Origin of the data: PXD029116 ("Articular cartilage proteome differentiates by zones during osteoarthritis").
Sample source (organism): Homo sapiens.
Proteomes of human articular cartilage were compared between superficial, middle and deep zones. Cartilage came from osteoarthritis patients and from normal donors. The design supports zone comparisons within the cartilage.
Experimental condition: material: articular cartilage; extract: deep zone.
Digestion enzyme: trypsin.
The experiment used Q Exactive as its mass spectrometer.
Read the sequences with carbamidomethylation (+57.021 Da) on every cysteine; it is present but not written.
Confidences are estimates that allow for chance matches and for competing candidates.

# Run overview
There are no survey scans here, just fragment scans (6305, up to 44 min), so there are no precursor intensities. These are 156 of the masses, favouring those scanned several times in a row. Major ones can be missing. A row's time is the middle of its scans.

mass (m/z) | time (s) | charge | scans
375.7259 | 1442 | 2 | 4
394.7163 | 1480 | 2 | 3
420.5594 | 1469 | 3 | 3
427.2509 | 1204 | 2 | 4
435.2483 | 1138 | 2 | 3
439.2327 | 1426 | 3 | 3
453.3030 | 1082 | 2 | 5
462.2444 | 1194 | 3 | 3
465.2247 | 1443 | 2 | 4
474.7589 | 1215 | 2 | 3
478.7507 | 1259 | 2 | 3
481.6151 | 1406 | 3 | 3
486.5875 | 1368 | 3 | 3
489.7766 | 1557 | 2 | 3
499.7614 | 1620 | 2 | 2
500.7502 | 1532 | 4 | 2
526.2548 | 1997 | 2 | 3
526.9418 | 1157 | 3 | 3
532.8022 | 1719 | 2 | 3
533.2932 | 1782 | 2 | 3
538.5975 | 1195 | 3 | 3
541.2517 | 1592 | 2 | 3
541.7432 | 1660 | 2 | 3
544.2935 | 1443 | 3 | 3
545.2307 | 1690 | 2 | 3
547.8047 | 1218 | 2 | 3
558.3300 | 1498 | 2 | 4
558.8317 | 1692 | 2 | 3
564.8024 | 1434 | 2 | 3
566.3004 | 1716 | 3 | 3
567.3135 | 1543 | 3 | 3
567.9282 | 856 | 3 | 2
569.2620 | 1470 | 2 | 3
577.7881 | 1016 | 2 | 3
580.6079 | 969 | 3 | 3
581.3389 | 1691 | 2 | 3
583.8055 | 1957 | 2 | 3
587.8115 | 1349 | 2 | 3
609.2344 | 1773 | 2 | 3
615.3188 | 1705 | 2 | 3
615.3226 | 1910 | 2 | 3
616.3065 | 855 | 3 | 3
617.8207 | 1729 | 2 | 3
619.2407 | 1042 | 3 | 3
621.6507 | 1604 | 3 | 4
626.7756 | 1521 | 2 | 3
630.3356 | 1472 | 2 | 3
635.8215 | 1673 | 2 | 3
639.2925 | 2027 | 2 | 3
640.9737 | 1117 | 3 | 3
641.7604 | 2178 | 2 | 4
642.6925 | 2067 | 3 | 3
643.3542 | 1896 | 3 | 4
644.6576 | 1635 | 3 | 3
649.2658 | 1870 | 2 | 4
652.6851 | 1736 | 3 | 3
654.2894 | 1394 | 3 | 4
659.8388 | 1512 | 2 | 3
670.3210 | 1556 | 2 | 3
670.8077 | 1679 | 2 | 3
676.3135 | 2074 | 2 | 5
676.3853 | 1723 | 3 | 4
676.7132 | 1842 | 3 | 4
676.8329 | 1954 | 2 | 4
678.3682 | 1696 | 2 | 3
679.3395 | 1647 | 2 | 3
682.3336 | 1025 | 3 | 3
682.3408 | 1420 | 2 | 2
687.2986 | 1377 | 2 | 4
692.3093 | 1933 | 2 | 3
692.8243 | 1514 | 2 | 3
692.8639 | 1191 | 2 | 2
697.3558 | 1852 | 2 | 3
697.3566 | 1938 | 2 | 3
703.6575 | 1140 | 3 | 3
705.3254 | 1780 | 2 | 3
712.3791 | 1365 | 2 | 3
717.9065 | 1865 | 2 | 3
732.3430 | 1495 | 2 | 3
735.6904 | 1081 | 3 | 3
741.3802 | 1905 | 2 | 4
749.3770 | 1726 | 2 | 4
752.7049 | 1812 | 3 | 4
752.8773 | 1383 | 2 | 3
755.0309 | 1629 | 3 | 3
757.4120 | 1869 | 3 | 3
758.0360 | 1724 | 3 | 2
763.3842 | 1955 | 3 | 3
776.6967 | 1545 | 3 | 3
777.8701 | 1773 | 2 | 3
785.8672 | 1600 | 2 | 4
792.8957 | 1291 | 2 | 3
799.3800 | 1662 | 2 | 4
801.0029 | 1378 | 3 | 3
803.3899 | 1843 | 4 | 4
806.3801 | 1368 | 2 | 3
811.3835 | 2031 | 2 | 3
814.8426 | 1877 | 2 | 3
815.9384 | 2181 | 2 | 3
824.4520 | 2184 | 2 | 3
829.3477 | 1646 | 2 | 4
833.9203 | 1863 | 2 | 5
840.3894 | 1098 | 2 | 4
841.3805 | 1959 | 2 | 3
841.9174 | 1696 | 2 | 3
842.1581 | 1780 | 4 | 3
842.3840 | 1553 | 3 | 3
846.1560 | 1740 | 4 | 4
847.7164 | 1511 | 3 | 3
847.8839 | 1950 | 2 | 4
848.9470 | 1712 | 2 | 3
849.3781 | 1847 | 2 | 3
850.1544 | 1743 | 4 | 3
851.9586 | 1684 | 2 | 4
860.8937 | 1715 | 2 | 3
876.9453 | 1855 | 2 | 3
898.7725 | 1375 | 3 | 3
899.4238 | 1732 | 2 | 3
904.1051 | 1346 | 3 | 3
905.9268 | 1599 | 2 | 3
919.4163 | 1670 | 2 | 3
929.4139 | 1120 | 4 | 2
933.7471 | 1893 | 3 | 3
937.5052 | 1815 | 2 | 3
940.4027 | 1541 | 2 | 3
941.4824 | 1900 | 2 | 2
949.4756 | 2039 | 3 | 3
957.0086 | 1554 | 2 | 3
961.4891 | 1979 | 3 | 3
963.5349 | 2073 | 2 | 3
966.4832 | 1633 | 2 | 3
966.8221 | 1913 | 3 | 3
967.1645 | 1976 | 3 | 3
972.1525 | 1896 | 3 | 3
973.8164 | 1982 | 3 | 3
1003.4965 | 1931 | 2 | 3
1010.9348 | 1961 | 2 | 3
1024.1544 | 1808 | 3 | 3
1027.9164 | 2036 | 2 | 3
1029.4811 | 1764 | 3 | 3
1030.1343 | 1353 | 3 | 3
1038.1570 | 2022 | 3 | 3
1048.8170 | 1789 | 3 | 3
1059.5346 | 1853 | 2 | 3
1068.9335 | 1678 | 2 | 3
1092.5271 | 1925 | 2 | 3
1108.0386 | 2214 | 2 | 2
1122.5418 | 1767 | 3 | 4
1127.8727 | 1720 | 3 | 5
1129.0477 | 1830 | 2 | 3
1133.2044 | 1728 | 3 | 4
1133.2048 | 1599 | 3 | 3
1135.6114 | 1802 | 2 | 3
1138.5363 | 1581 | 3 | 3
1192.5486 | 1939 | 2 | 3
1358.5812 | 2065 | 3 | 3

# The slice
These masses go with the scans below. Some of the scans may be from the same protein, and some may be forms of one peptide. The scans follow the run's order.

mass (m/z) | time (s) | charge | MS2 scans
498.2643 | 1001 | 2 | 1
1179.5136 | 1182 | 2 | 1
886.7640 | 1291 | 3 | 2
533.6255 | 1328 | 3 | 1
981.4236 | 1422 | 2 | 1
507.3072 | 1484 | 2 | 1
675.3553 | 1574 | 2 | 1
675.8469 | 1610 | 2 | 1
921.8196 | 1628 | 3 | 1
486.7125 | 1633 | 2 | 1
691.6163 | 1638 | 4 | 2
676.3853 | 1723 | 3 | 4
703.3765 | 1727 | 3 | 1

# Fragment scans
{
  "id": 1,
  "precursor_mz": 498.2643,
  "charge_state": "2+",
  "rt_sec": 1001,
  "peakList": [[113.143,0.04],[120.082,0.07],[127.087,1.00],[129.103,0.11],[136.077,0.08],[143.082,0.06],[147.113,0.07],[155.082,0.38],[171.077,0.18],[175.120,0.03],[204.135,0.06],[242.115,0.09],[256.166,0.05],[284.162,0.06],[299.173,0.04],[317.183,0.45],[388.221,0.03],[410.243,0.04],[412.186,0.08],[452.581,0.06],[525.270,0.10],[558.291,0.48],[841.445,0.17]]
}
Peak annotations: {"147.113": "y(1) +K", "204.135": "y(2) +G", "317.183": "y(3) +P(+15.99)", "388.221": "y(4) +A", "558.291": "y(6) +P(+15.99)G", "841.445": "y(9) +P(+15.99)GI", "155.082": "b(2) +GP", "129.103": "y(1)-H2O", "299.173": "y(3)-H2O", "127.087": "a(2)", "143.082": "internal P(+15.99)G-CO", "171.077": "internal P(+15.99)G", "242.115": "internal P(+15.99)GA", "284.162": "internal P(+15.99)GI", "412.186": "internal P(+15.99)GAP(+15.99)G", "525.270": "internal P(+15.99)GIP(+15.99)GA"}
Candidate: GPP(+15.99)GIP(+15.99)GAP(+15.99)GK [70%]; something unlisted [30%]
Protein: Collagen alpha-3(IX) chain (COL9A3, Q14050), if the peptide is right

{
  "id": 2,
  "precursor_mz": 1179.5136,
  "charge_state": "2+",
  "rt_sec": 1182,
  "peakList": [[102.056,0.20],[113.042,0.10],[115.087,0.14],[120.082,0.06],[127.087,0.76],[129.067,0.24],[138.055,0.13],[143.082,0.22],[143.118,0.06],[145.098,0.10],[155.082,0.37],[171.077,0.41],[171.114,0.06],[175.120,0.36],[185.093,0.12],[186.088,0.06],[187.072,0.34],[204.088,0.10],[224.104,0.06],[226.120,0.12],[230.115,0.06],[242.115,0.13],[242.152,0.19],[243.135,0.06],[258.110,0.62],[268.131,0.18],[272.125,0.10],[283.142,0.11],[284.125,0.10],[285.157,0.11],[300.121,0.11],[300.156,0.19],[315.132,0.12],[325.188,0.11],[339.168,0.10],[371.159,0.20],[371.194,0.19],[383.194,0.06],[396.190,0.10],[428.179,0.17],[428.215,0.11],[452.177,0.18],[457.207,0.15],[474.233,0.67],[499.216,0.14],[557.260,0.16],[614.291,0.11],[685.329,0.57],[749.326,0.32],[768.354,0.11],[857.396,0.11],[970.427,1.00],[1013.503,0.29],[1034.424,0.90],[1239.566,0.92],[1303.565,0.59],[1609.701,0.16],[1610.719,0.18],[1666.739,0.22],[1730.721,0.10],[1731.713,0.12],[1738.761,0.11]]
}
Peak annotations: {"175.120": "y(1) +R", "474.233": "y(4) +P(+15.99)GE", "749.326": "y(7) +AGM(+15.99)", "1034.424": "y(10) +P(+15.99)GD", "1303.565": "y(13) +P(+15.99)GV", "129.067": "b(2) +AG", "258.110": "b(3) +E", "371.194": "b(4) +L", "428.215": "b(5) +G", "557.260": "b(6) +E", "1609.701": "b(18)", "457.207": "y(4)-NH3", "614.291": "y(6)-CH4SO", "685.329": "y(7)-CH4SO", "970.427": "y(10)-CH4SO", "1239.566": "y(13)-CH4SO", "1666.739": "y(18)-CH4SO", "230.115": "a(3)", "224.104": "internal GPS-H2O", "226.120": "internal AGP", "242.115": "internal GPS", "300.121": "internal GEP(+15.99)", "300.156": "internal GEL", "315.132": "internal GEAG", "371.159": "internal PSGE", "383.194": "internal P(+15.99)GVP(+15.99)", "102.056": "imm E"}
Candidate: AGELGEAGPSGEP(+15.99)GVP(+15.99)GDAGM(+15.99)P(+15.99)GER [40%]; something unlisted [60%]
Protein: Collagen alpha-3(IX) chain (COL9A3, Q14050), if the peptide is right

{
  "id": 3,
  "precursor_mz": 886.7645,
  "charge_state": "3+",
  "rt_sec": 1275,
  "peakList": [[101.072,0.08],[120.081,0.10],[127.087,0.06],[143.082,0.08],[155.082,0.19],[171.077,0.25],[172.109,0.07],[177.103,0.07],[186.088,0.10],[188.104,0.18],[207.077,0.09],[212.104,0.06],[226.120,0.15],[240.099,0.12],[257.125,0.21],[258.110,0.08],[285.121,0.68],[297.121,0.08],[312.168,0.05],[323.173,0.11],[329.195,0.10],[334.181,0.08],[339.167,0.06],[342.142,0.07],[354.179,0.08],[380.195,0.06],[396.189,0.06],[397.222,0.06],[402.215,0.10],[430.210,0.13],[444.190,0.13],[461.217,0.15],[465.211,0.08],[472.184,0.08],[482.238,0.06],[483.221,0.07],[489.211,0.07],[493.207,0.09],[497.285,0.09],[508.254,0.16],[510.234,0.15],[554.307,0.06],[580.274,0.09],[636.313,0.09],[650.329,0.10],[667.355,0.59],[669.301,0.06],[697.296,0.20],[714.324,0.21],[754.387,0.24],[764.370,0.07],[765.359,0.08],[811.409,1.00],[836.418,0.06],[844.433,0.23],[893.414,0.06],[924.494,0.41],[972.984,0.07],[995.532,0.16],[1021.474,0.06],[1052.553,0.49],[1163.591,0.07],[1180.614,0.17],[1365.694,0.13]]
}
Peak annotations: {"329.195": "y(3) +GPR", "497.285": "y(5) +PA", "554.307": "y(6) +G", "667.355": "y(7) +P(+15.99)", "334.181": "y(7)++", "754.387": "y(8) +S", "811.409": "y(9) +G", "924.494": "y(10) +I", "995.532": "y(11) +A", "1052.553": "y(12) +G", "1180.614": "y(13) +Q", "1365.694": "y(15) +GQ", "844.433": "y(19)++", "972.984": "y(22)++ +P(+15.99)GS", "489.211": "b(5)", "714.324": "b(8) +PGA", "312.168": "y(3)-NH3", "650.329": "y(7)-NH3", "1163.591": "y(13)-NH3", "472.184": "b(5)-NH3", "697.296": "b(8)-NH3", "177.103": "a(2)", "461.217": "a(5)", "127.087": "internal PG-CO", "143.082": "internal P(+15.99)G-CO", "155.082": "internal PG", "171.077": "internal P(+15.99)G", "186.088": "internal GQ", "212.104": "internal NP", "226.120": "internal PGA", "240.099": "internal P(+15.99)GS-H2O", "257.125": "internal QQ", "258.110": "internal P(+15.99)GS", "285.121": "internal P(+15.99)GN", "323.173": "internal PGPA", "339.167": "internal PGAP(+15.99)", "354.179": "internal PAGQ", "380.195": "internal PGPAG", "396.189": "internal PGAP(+15.99)G", "482.238": "internal PAGQQ", "483.221": "internal PGAP(+15.99)GS", "508.254": "internal PGPAGQ", "510.234": "internal P(+15.99)GNPGA", "101.072": "imm Q", "120.081": "imm F"}
Candidate: GFP(+15.99)GNPGAP(+15.99)GSPGPAGQQGAIGSP(+15.99)GPAGPR [35%]; something unlisted [65%]
Protein: Collagen alpha-1(III) chain (COL3A1, P02461), if the peptide is right

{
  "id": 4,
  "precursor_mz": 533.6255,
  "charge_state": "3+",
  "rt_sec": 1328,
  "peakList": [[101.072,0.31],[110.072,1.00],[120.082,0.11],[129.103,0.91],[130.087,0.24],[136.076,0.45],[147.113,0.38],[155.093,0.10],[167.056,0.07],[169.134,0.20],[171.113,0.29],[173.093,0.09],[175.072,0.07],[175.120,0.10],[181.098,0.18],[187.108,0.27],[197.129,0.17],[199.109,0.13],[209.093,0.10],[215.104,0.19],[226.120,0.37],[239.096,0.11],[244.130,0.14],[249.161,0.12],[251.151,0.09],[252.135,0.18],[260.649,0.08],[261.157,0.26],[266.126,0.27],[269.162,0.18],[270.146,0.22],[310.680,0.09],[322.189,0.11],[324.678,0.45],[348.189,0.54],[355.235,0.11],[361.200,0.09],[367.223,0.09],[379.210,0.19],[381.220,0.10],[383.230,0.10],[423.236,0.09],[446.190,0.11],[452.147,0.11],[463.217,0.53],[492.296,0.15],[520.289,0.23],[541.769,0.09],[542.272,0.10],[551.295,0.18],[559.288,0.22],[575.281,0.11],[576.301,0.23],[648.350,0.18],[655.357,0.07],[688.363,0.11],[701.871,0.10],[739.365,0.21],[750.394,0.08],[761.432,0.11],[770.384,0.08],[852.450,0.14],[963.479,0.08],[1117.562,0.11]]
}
Peak annotations: {"147.113": "y(1) +K", "261.157": "y(2) +N", "348.189": "y(3) +S", "463.217": "y(4) +D", "576.301": "y(5) +L", "739.365": "y(6) +Y", "852.450": "y(7) +L", "1117.562": "y(9) +HQ", "559.288": "y(9)++", "701.871": "y(12)++ +TAI", "750.394": "y(13)++ +P", "197.129": "b(2) +VP", "129.103": "y(1)-H2O", "130.087": "y(1)-NH3", "244.130": "y(2)-NH3", "446.190": "y(4)-NH3", "963.479": "y(8)-NH3", "169.134": "a(2)", "171.113": "internal PT-CO", "173.093": "internal TA", "181.098": "internal PT-H2O", "199.109": "internal PT", "251.151": "internal IH", "252.135": "internal PTA-H2O", "266.126": "internal HQ", "270.146": "internal PTA", "322.189": "internal AIH", "379.210": "internal IHQ", "383.230": "internal PTAI", "423.236": "internal TAIH", "492.296": "internal IHQL", "520.289": "internal PTAIH", "542.272": "internal HQLY", "648.350": "internal PTAIHQ", "101.072": "imm Q", "110.072": "imm H", "136.076": "imm Y"}
Candidate: VPTAIHQLYLDSNK [99%]
Protein: Prolargin (PRELP, P51888)

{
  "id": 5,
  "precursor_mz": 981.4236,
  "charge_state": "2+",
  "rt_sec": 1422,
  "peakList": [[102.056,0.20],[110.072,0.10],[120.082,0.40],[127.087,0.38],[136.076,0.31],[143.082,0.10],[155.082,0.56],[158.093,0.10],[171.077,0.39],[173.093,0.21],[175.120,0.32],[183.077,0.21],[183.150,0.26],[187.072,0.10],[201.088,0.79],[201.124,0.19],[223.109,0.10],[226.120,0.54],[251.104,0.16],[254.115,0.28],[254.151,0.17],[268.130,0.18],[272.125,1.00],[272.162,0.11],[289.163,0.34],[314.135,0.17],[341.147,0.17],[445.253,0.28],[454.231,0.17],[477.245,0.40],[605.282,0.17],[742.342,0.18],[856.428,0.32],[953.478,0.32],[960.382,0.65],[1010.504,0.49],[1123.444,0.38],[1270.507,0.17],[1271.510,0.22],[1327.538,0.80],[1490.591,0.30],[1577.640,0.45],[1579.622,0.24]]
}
Peak annotations: -
Candidate: not identified

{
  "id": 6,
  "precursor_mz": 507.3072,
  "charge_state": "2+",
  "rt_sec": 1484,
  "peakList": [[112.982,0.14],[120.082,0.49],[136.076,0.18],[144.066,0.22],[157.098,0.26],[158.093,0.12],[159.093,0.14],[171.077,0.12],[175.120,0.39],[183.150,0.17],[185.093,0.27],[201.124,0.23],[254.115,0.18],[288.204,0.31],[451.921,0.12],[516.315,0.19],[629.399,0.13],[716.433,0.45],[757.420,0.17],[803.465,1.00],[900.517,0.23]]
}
Peak annotations: {"175.120": "y(1) +R", "288.204": "y(2) +L", "516.315": "y(4) +VE", "629.399": "y(5) +L", "716.433": "y(6) +S", "803.465": "y(7) +S", "900.517": "y(8) +P", "158.093": "y(1)-NH3", "183.150": "a(2)", "157.098": "internal PS-CO", "185.093": "internal PS", "201.124": "internal SL"}
Candidate: LPSSLVELR [99%]
Protein: Biglycan (BGN, P21810)

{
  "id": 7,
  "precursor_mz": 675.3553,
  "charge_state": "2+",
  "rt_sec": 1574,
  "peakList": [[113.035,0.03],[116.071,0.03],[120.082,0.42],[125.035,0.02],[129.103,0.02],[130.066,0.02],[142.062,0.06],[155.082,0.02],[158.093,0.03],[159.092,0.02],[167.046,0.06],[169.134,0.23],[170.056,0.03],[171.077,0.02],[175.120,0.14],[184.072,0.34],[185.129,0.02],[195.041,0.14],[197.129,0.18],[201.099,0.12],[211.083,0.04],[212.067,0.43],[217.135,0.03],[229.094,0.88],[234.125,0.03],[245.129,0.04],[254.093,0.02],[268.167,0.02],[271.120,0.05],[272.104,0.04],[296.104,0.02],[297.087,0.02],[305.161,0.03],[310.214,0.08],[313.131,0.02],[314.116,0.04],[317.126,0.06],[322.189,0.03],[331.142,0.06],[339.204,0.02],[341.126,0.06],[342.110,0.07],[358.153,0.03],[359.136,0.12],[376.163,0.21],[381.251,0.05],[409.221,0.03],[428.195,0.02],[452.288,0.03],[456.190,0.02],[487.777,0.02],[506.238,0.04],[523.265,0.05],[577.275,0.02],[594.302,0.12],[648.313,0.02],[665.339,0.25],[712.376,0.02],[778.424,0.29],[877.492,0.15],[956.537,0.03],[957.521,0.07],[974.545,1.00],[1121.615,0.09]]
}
Peak annotations: {"175.120": "y(1) +R", "322.189": "y(2) +F", "409.221": "y(3) +S", "523.265": "y(4) +N", "594.302": "y(5) +A", "665.339": "y(6) +A", "778.424": "y(7) +L", "877.492": "y(8) +V", "974.545": "y(9) +P", "487.777": "y(9)++", "1121.615": "y(10) +F", "229.094": "b(2) +NN", "376.163": "b(3) +F", "158.093": "y(1)-NH3", "305.161": "y(2)-NH3", "506.238": "y(4)-NH3", "577.275": "y(5)-NH3", "648.313": "y(6)-NH3", "956.537": "y(9)-H2O", "957.521": "y(9)-NH3", "211.083": "b(2)-H2O", "212.067": "b(2)-NH3", "358.153": "b(3)-H2O", "359.136": "b(3)-NH3", "456.190": "b(4)-NH3", "201.099": "a(2)", "169.134": "internal PV-CO", "185.129": "internal LA", "197.129": "internal PV", "217.135": "internal FP-CO", "245.129": "internal FP", "310.214": "internal PVL", "381.251": "internal PVLA", "452.288": "internal PVLAA", "120.082": "imm F"}
Candidate: NNFPVLAANSFR [99%]
Protein: Chondroadherin (CHAD, O15335)

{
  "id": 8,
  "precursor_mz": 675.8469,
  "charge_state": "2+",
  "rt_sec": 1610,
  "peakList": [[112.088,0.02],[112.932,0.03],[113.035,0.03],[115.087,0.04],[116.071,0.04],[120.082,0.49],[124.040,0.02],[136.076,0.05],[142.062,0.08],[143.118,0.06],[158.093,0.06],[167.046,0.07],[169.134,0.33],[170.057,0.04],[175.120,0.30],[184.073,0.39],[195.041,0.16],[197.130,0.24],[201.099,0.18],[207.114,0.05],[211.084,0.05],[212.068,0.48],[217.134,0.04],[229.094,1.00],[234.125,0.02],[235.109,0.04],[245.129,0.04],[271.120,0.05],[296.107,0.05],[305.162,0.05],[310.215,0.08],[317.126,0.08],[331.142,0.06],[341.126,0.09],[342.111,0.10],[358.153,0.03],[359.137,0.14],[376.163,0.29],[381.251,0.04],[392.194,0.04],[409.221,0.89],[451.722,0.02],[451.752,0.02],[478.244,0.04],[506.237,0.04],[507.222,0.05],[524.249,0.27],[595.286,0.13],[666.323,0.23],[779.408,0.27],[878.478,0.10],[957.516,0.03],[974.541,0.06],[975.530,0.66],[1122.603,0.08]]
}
Against scan 7, this peptide measures about 0.98 Da heavier. Shared peaks include scan 7's b(2), b(3), y(1) and y(3). Shifted by that mass: that scan's y(4) to 524.249, y(5) to 595.286, y(6) to 666.323, y(7) to 779.408, y(8) to 878.478.
Peak annotations: {"175.120": "y(1) +R", "409.221": "y(3) +SF", "524.249": "y(4) +N(+0.98)", "595.286": "y(5) +A", "666.323": "y(6) +A", "779.408": "y(7) +L", "878.478": "y(8) +V", "975.530": "y(9) +P", "1122.603": "y(10) +F", "229.094": "b(2) +NN", "376.163": "b(3) +F", "158.093": "y(1)-NH3", "305.162": "y(2)-NH3", "392.194": "y(3)-NH3", "506.237": "y(4)-H2O", "507.222": "y(4)-NH3", "957.516": "y(9)-H2O", "211.084": "b(2)-H2O", "212.068": "b(2)-NH3", "358.153": "b(3)-H2O", "359.137": "b(3)-NH3", "201.099": "a(2)", "169.134": "internal PV-CO", "197.130": "internal PV", "207.114": "internal SF-CO", "217.134": "internal FP-CO", "235.109": "internal SF", "245.129": "internal FP", "310.215": "internal PVL", "381.251": "internal PVLA", "112.088": "imm R-NH3", "120.082": "imm F"}
Candidate: NNFPVLAAN(+0.98)SFR [99%]
Protein: Chondroadherin (CHAD, O15335)

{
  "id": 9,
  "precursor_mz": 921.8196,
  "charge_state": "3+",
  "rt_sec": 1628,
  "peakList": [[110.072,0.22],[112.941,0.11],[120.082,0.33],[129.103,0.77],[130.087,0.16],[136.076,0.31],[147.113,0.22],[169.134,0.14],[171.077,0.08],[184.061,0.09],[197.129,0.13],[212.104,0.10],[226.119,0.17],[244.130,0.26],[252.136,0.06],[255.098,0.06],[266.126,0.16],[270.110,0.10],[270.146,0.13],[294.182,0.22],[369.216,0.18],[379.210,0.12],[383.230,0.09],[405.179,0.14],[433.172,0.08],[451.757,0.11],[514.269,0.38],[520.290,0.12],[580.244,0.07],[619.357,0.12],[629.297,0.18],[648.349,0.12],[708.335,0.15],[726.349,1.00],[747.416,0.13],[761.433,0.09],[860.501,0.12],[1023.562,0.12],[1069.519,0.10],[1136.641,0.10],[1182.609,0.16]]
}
Peak annotations: {"147.113": "y(1) +K", "294.182": "y(2) +F", "514.269": "y(4) +GY", "629.297": "y(5) +N(+0.98)", "726.349": "y(6) +P", "1069.519": "y(9) +ETI", "1182.609": "y(10) +I", "197.129": "b(2) +VP", "369.216": "b(4) +TA", "619.357": "b(6) +IH", "747.416": "b(7) +Q", "860.501": "b(8) +L", "1023.562": "b(9) +Y", "1136.641": "b(10) +L", "129.103": "y(1)-H2O", "130.087": "y(1)-NH3", "169.134": "a(2)", "244.130": "internal N(+0.98)K", "252.136": "internal PTA-H2O", "266.126": "internal HQ", "270.110": "internal PN(+0.98)G", "270.146": "internal PTA", "379.210": "internal IHQ", "383.230": "internal PTAI", "433.172": "internal PN(+0.98)GY", "520.290": "internal PTAIH", "580.244": "internal PN(+0.98)GYF", "648.349": "internal PTAIHQ", "110.072": "imm H", "120.082": "imm F", "136.076": "imm Y"}
Candidate: VPTAIHQLYLDSN(+0.98)KIETIPN(+0.98)GYFK [80%]; VPTAIHQLYLDSNKIETIPN(+0.98)GYFK selected as M+1 [10%]
Either deamidation, or the instrument picked a heavier isotope.
Protein: Prolargin (PRELP, P51888)

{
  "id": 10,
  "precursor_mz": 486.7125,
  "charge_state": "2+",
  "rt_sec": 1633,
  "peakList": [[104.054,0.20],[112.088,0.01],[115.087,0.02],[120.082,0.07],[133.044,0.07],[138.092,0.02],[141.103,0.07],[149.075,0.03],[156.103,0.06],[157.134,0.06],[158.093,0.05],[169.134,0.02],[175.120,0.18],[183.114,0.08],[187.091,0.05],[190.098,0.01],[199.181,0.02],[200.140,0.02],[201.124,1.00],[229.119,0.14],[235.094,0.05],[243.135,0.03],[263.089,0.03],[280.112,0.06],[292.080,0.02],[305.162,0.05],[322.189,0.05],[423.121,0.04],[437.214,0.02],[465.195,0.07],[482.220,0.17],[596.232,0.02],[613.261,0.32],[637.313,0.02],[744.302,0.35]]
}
Peak annotations: {"175.120": "y(1) +R", "322.189": "y(2) +F", "482.220": "y(3) +C", "613.261": "y(4) +M", "744.302": "y(5) +M", "229.119": "b(2) +DL", "158.093": "y(1)-NH3", "305.162": "y(2)-NH3", "465.195": "y(3)-NH3", "596.232": "y(4)-NH3", "201.124": "a(2)", "235.094": "internal MM-CO", "263.089": "internal MM", "292.080": "internal MC", "423.121": "internal MMC", "104.054": "imm M", "112.088": "imm R-NH3", "120.082": "imm F", "133.044": "imm C(cam)"}
Candidate: DLMMCFR [99%]
Protein: Prolargin (PRELP, P51888)

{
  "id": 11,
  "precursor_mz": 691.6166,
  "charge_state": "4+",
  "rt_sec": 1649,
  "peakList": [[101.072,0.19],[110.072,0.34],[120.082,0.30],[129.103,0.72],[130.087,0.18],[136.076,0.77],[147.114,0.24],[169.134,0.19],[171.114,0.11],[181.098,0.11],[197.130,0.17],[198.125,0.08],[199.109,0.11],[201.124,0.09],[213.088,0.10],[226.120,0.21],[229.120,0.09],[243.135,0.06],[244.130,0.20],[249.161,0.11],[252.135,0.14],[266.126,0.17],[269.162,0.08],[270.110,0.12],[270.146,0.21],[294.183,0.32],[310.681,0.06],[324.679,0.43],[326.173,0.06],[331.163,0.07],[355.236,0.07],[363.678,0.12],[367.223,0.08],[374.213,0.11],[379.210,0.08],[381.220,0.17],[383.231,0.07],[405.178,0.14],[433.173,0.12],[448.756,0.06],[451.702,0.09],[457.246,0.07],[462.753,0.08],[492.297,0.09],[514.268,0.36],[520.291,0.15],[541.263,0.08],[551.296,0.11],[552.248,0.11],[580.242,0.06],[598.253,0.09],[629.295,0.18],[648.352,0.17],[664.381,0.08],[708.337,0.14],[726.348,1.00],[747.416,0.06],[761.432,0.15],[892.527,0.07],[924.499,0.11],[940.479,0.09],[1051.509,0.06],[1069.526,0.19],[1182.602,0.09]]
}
Peak annotations: {"147.114": "y(1) +K", "294.183": "y(2) +F", "457.246": "y(3) +Y", "514.268": "y(4) +G", "629.295": "y(5) +N(+0.98)", "726.348": "y(6) +P", "363.678": "y(6)++", "940.479": "y(8) +TI", "1069.526": "y(9) +E", "1182.602": "y(10) +I", "197.130": "b(2) +VP", "747.416": "b(7)", "374.213": "b(7)++", "129.103": "y(1)-H2O", "130.087": "y(1)-NH3", "1051.509": "y(9)-H2O", "169.134": "a(2)", "171.114": "internal PT-CO", "181.098": "internal PT-H2O", "199.109": "internal PT", "201.124": "internal LD-CO", "213.088": "internal PN(+0.98)", "229.120": "internal LD", "243.135": "internal IE", "244.130": "internal N(+0.98)K", "252.135": "internal PTA-H2O", "266.126": "internal HQ", "270.110": "internal PN(+0.98)G", "270.146": "internal PTA", "326.173": "internal IPN(+0.98)", "331.163": "internal SN(+0.98)K", "379.210": "internal IHQ", "383.231": "internal PTAI", "433.173": "internal PN(+0.98)GY", "492.297": "internal IHQL", "520.291": "internal PTAIH", "580.242": "internal PN(+0.98)GYF", "648.352": "internal PTAIHQ", "101.072": "imm Q", "110.072": "imm H", "120.082": "imm F", "136.076": "imm Y"}
Candidate: VPTAIHQLYLDSN(+0.98)KIETIPN(+0.98)GYFK [70%]; VPTAIHQLYLDSNKIETIPN(+0.98)GYFK selected as M+1 [5%]; something unlisted [25%]
Either deamidation, or the instrument picked a heavier isotope.
Protein: Prolargin (PRELP, P51888), if the peptide is right

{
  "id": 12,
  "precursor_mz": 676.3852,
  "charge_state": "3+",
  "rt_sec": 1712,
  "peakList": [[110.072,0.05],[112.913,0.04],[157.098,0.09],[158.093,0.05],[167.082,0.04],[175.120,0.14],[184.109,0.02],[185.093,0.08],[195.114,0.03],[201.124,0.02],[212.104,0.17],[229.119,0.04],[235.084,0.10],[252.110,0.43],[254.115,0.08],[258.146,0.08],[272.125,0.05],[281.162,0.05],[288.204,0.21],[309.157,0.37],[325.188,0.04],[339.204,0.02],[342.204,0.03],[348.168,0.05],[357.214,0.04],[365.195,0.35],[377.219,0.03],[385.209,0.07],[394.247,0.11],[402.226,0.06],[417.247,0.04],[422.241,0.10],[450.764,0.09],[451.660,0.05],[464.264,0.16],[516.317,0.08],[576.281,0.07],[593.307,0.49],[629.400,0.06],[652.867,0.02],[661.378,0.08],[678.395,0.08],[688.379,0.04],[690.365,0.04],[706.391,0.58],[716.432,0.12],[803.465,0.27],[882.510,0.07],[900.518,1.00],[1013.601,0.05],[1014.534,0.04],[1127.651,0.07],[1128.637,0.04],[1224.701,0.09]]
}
Compared with scan 6, this peptide measures about 1013.53 Da heavier. Recurring here: scan 6's y(1), y(2), y(4), y(5), y(6), y(7) and y(8).
Peak annotations: {"175.120": "y(1) +R", "288.204": "y(2) +L", "417.247": "y(3) +E", "516.317": "y(4) +V", "629.400": "y(5) +L", "716.432": "y(6) +S", "803.465": "y(7) +S", "900.518": "y(8) +P", "450.764": "y(8)++", "1013.601": "y(9) +L", "1127.651": "y(10) +N", "1224.701": "y(11) +P", "661.378": "y(12)++ +P", "252.110": "b(2) +NH", "365.195": "b(3) +L", "464.264": "b(4) +V", "593.307": "b(5) +E", "706.391": "b(6) +I", "402.226": "b(7)++ +P", "1014.534": "b(9) +PN", "158.093": "y(1)-NH3", "882.510": "y(8)-H2O", "652.867": "y(12)-NH3++", "235.084": "b(2)-NH3", "348.168": "b(3)-NH3", "576.281": "b(5)-NH3", "688.379": "b(6)-H2O", "678.395": "a(6)", "157.098": "internal PS-CO", "167.082": "internal PS-H2O", "184.109": "internal PN-CO", "185.093": "internal PS", "195.114": "internal PP", "201.124": "internal SL", "212.104": "internal PN", "229.119": "internal VE", "254.115": "internal PSS-H2O", "272.125": "internal PSS", "309.157": "internal PPN", "325.188": "internal PNL", "342.204": "internal LVE", "385.209": "internal LPSS", "422.241": "internal IPPN", "110.072": "imm H"}
Candidate: NHLVEIPPNLPSSLVELR [99%]
Protein: Biglycan (BGN, P21810)

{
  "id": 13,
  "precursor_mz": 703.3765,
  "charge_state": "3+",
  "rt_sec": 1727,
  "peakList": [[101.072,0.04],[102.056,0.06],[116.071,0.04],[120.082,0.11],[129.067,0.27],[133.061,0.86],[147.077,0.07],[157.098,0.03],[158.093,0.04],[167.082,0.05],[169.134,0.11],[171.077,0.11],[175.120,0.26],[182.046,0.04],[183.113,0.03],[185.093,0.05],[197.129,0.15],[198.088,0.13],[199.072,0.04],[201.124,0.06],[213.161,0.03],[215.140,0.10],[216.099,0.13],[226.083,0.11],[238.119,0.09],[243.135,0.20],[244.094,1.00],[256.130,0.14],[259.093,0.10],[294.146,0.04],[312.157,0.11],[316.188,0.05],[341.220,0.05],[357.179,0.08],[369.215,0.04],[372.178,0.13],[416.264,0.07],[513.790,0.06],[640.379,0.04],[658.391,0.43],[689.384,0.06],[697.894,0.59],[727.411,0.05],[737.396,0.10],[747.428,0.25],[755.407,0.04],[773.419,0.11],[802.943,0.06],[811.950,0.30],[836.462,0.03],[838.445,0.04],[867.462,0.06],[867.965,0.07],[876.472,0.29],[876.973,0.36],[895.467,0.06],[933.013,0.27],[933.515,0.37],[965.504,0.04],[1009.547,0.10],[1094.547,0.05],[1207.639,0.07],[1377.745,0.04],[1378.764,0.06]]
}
Peak annotations: {"175.120": "y(1) +R", "416.264": "y(3) +QL", "658.391": "y(5) +LE", "773.419": "y(6) +N(+0.98)", "513.790": "y(8)++ +PR", "697.894": "y(12)++", "747.428": "y(13)++ +V", "811.950": "y(14)++ +E", "876.472": "y(15)++ +E", "933.013": "y(16)++ +L", "244.094": "b(2) +N(+0.98)Q", "357.179": "b(3) +L", "158.093": "y(1)-NH3", "640.379": "y(5)-H2O", "755.407": "y(6)-H2O", "1009.547": "y(8)-NH3", "1377.745": "y(12)-NH3", "689.384": "y(12)-NH3++", "802.943": "y(14)-H2O++", "867.462": "y(15)-H2O++", "867.965": "y(15)-NH3++", "226.083": "b(2)-H2O", "216.099": "a(2)", "157.098": "internal PS-CO", "167.082": "internal PS-H2O", "169.134": "internal VP-CO", "185.093": "internal PS", "197.129": "internal VP", "215.140": "internal LE-CO", "238.119": "internal PSA-H2O", "243.135": "internal LE", "256.130": "internal PSA", "259.093": "internal EE", "369.215": "internal PSAL", "372.178": "internal LEE", "101.072": "imm Q", "102.056": "imm E", "876.973": "y(15)++ isotope", "933.515": "y(16)++ isotope"}
Candidate: N(+0.98)QLEEVPSALPRN(+0.98)LEQLR [55%]; NQ(+0.98)LEEVPSALPRN(+0.98)LEQLR [40%]
These differ only in where the modification sits.
Protein: Prolargin (PRELP, P51888)

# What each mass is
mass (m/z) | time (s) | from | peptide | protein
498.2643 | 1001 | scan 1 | GPP(+15.99)GIP(+15.99)GAP(+15.99)GK (uncertain) | COL9A3, if the peptide is right
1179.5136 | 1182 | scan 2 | AGELGEAGPSGEP(+15.99)GVP(+15.99)GDAGM(+15.99)P(+15.99)GER (only a guess) | COL9A3, if the peptide is right
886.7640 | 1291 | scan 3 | GFP(+15.99)GNPGAP(+15.99)GSPGPAGQQGAIGSP(+15.99)GPAGPR (only a guess) | COL3A1, if the peptide is right
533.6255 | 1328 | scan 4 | VPTAIHQLYLDSNK | PRELP
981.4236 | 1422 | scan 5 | no label | -
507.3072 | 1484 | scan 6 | LPSSLVELR | BGN
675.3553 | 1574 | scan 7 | NNFPVLAANSFR | CHAD
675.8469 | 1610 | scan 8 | NNFPVLAAN(+0.98)SFR | CHAD
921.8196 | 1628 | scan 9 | VPTAIHQLYLDSN(+0.98)KIETIPN(+0.98)GYFK (uncertain) | PRELP
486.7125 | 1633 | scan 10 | DLMMCFR | PRELP
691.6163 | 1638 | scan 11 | VPTAIHQLYLDSN(+0.98)KIETIPN(+0.98)GYFK (uncertain) | PRELP, if the peptide is right
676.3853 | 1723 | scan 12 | NHLVEIPPNLPSSLVELR | BGN
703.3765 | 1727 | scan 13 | N(+0.98)QLEEVPSALPRN(+0.98)LEQLR (site uncertain) | PRELP

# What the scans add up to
- Scans 4, 9, 10 and 13: 4 peptides of Prolargin (PRELP, P51888). These scans cover residues 160-177, 240-263 and 369-375 of its 382 residues. Scan 11 may belong here too.
- Scans 6 and 12: 2 peptides of Biglycan (BGN, P21810). These scans cover residues 148-165 of its 368 residues.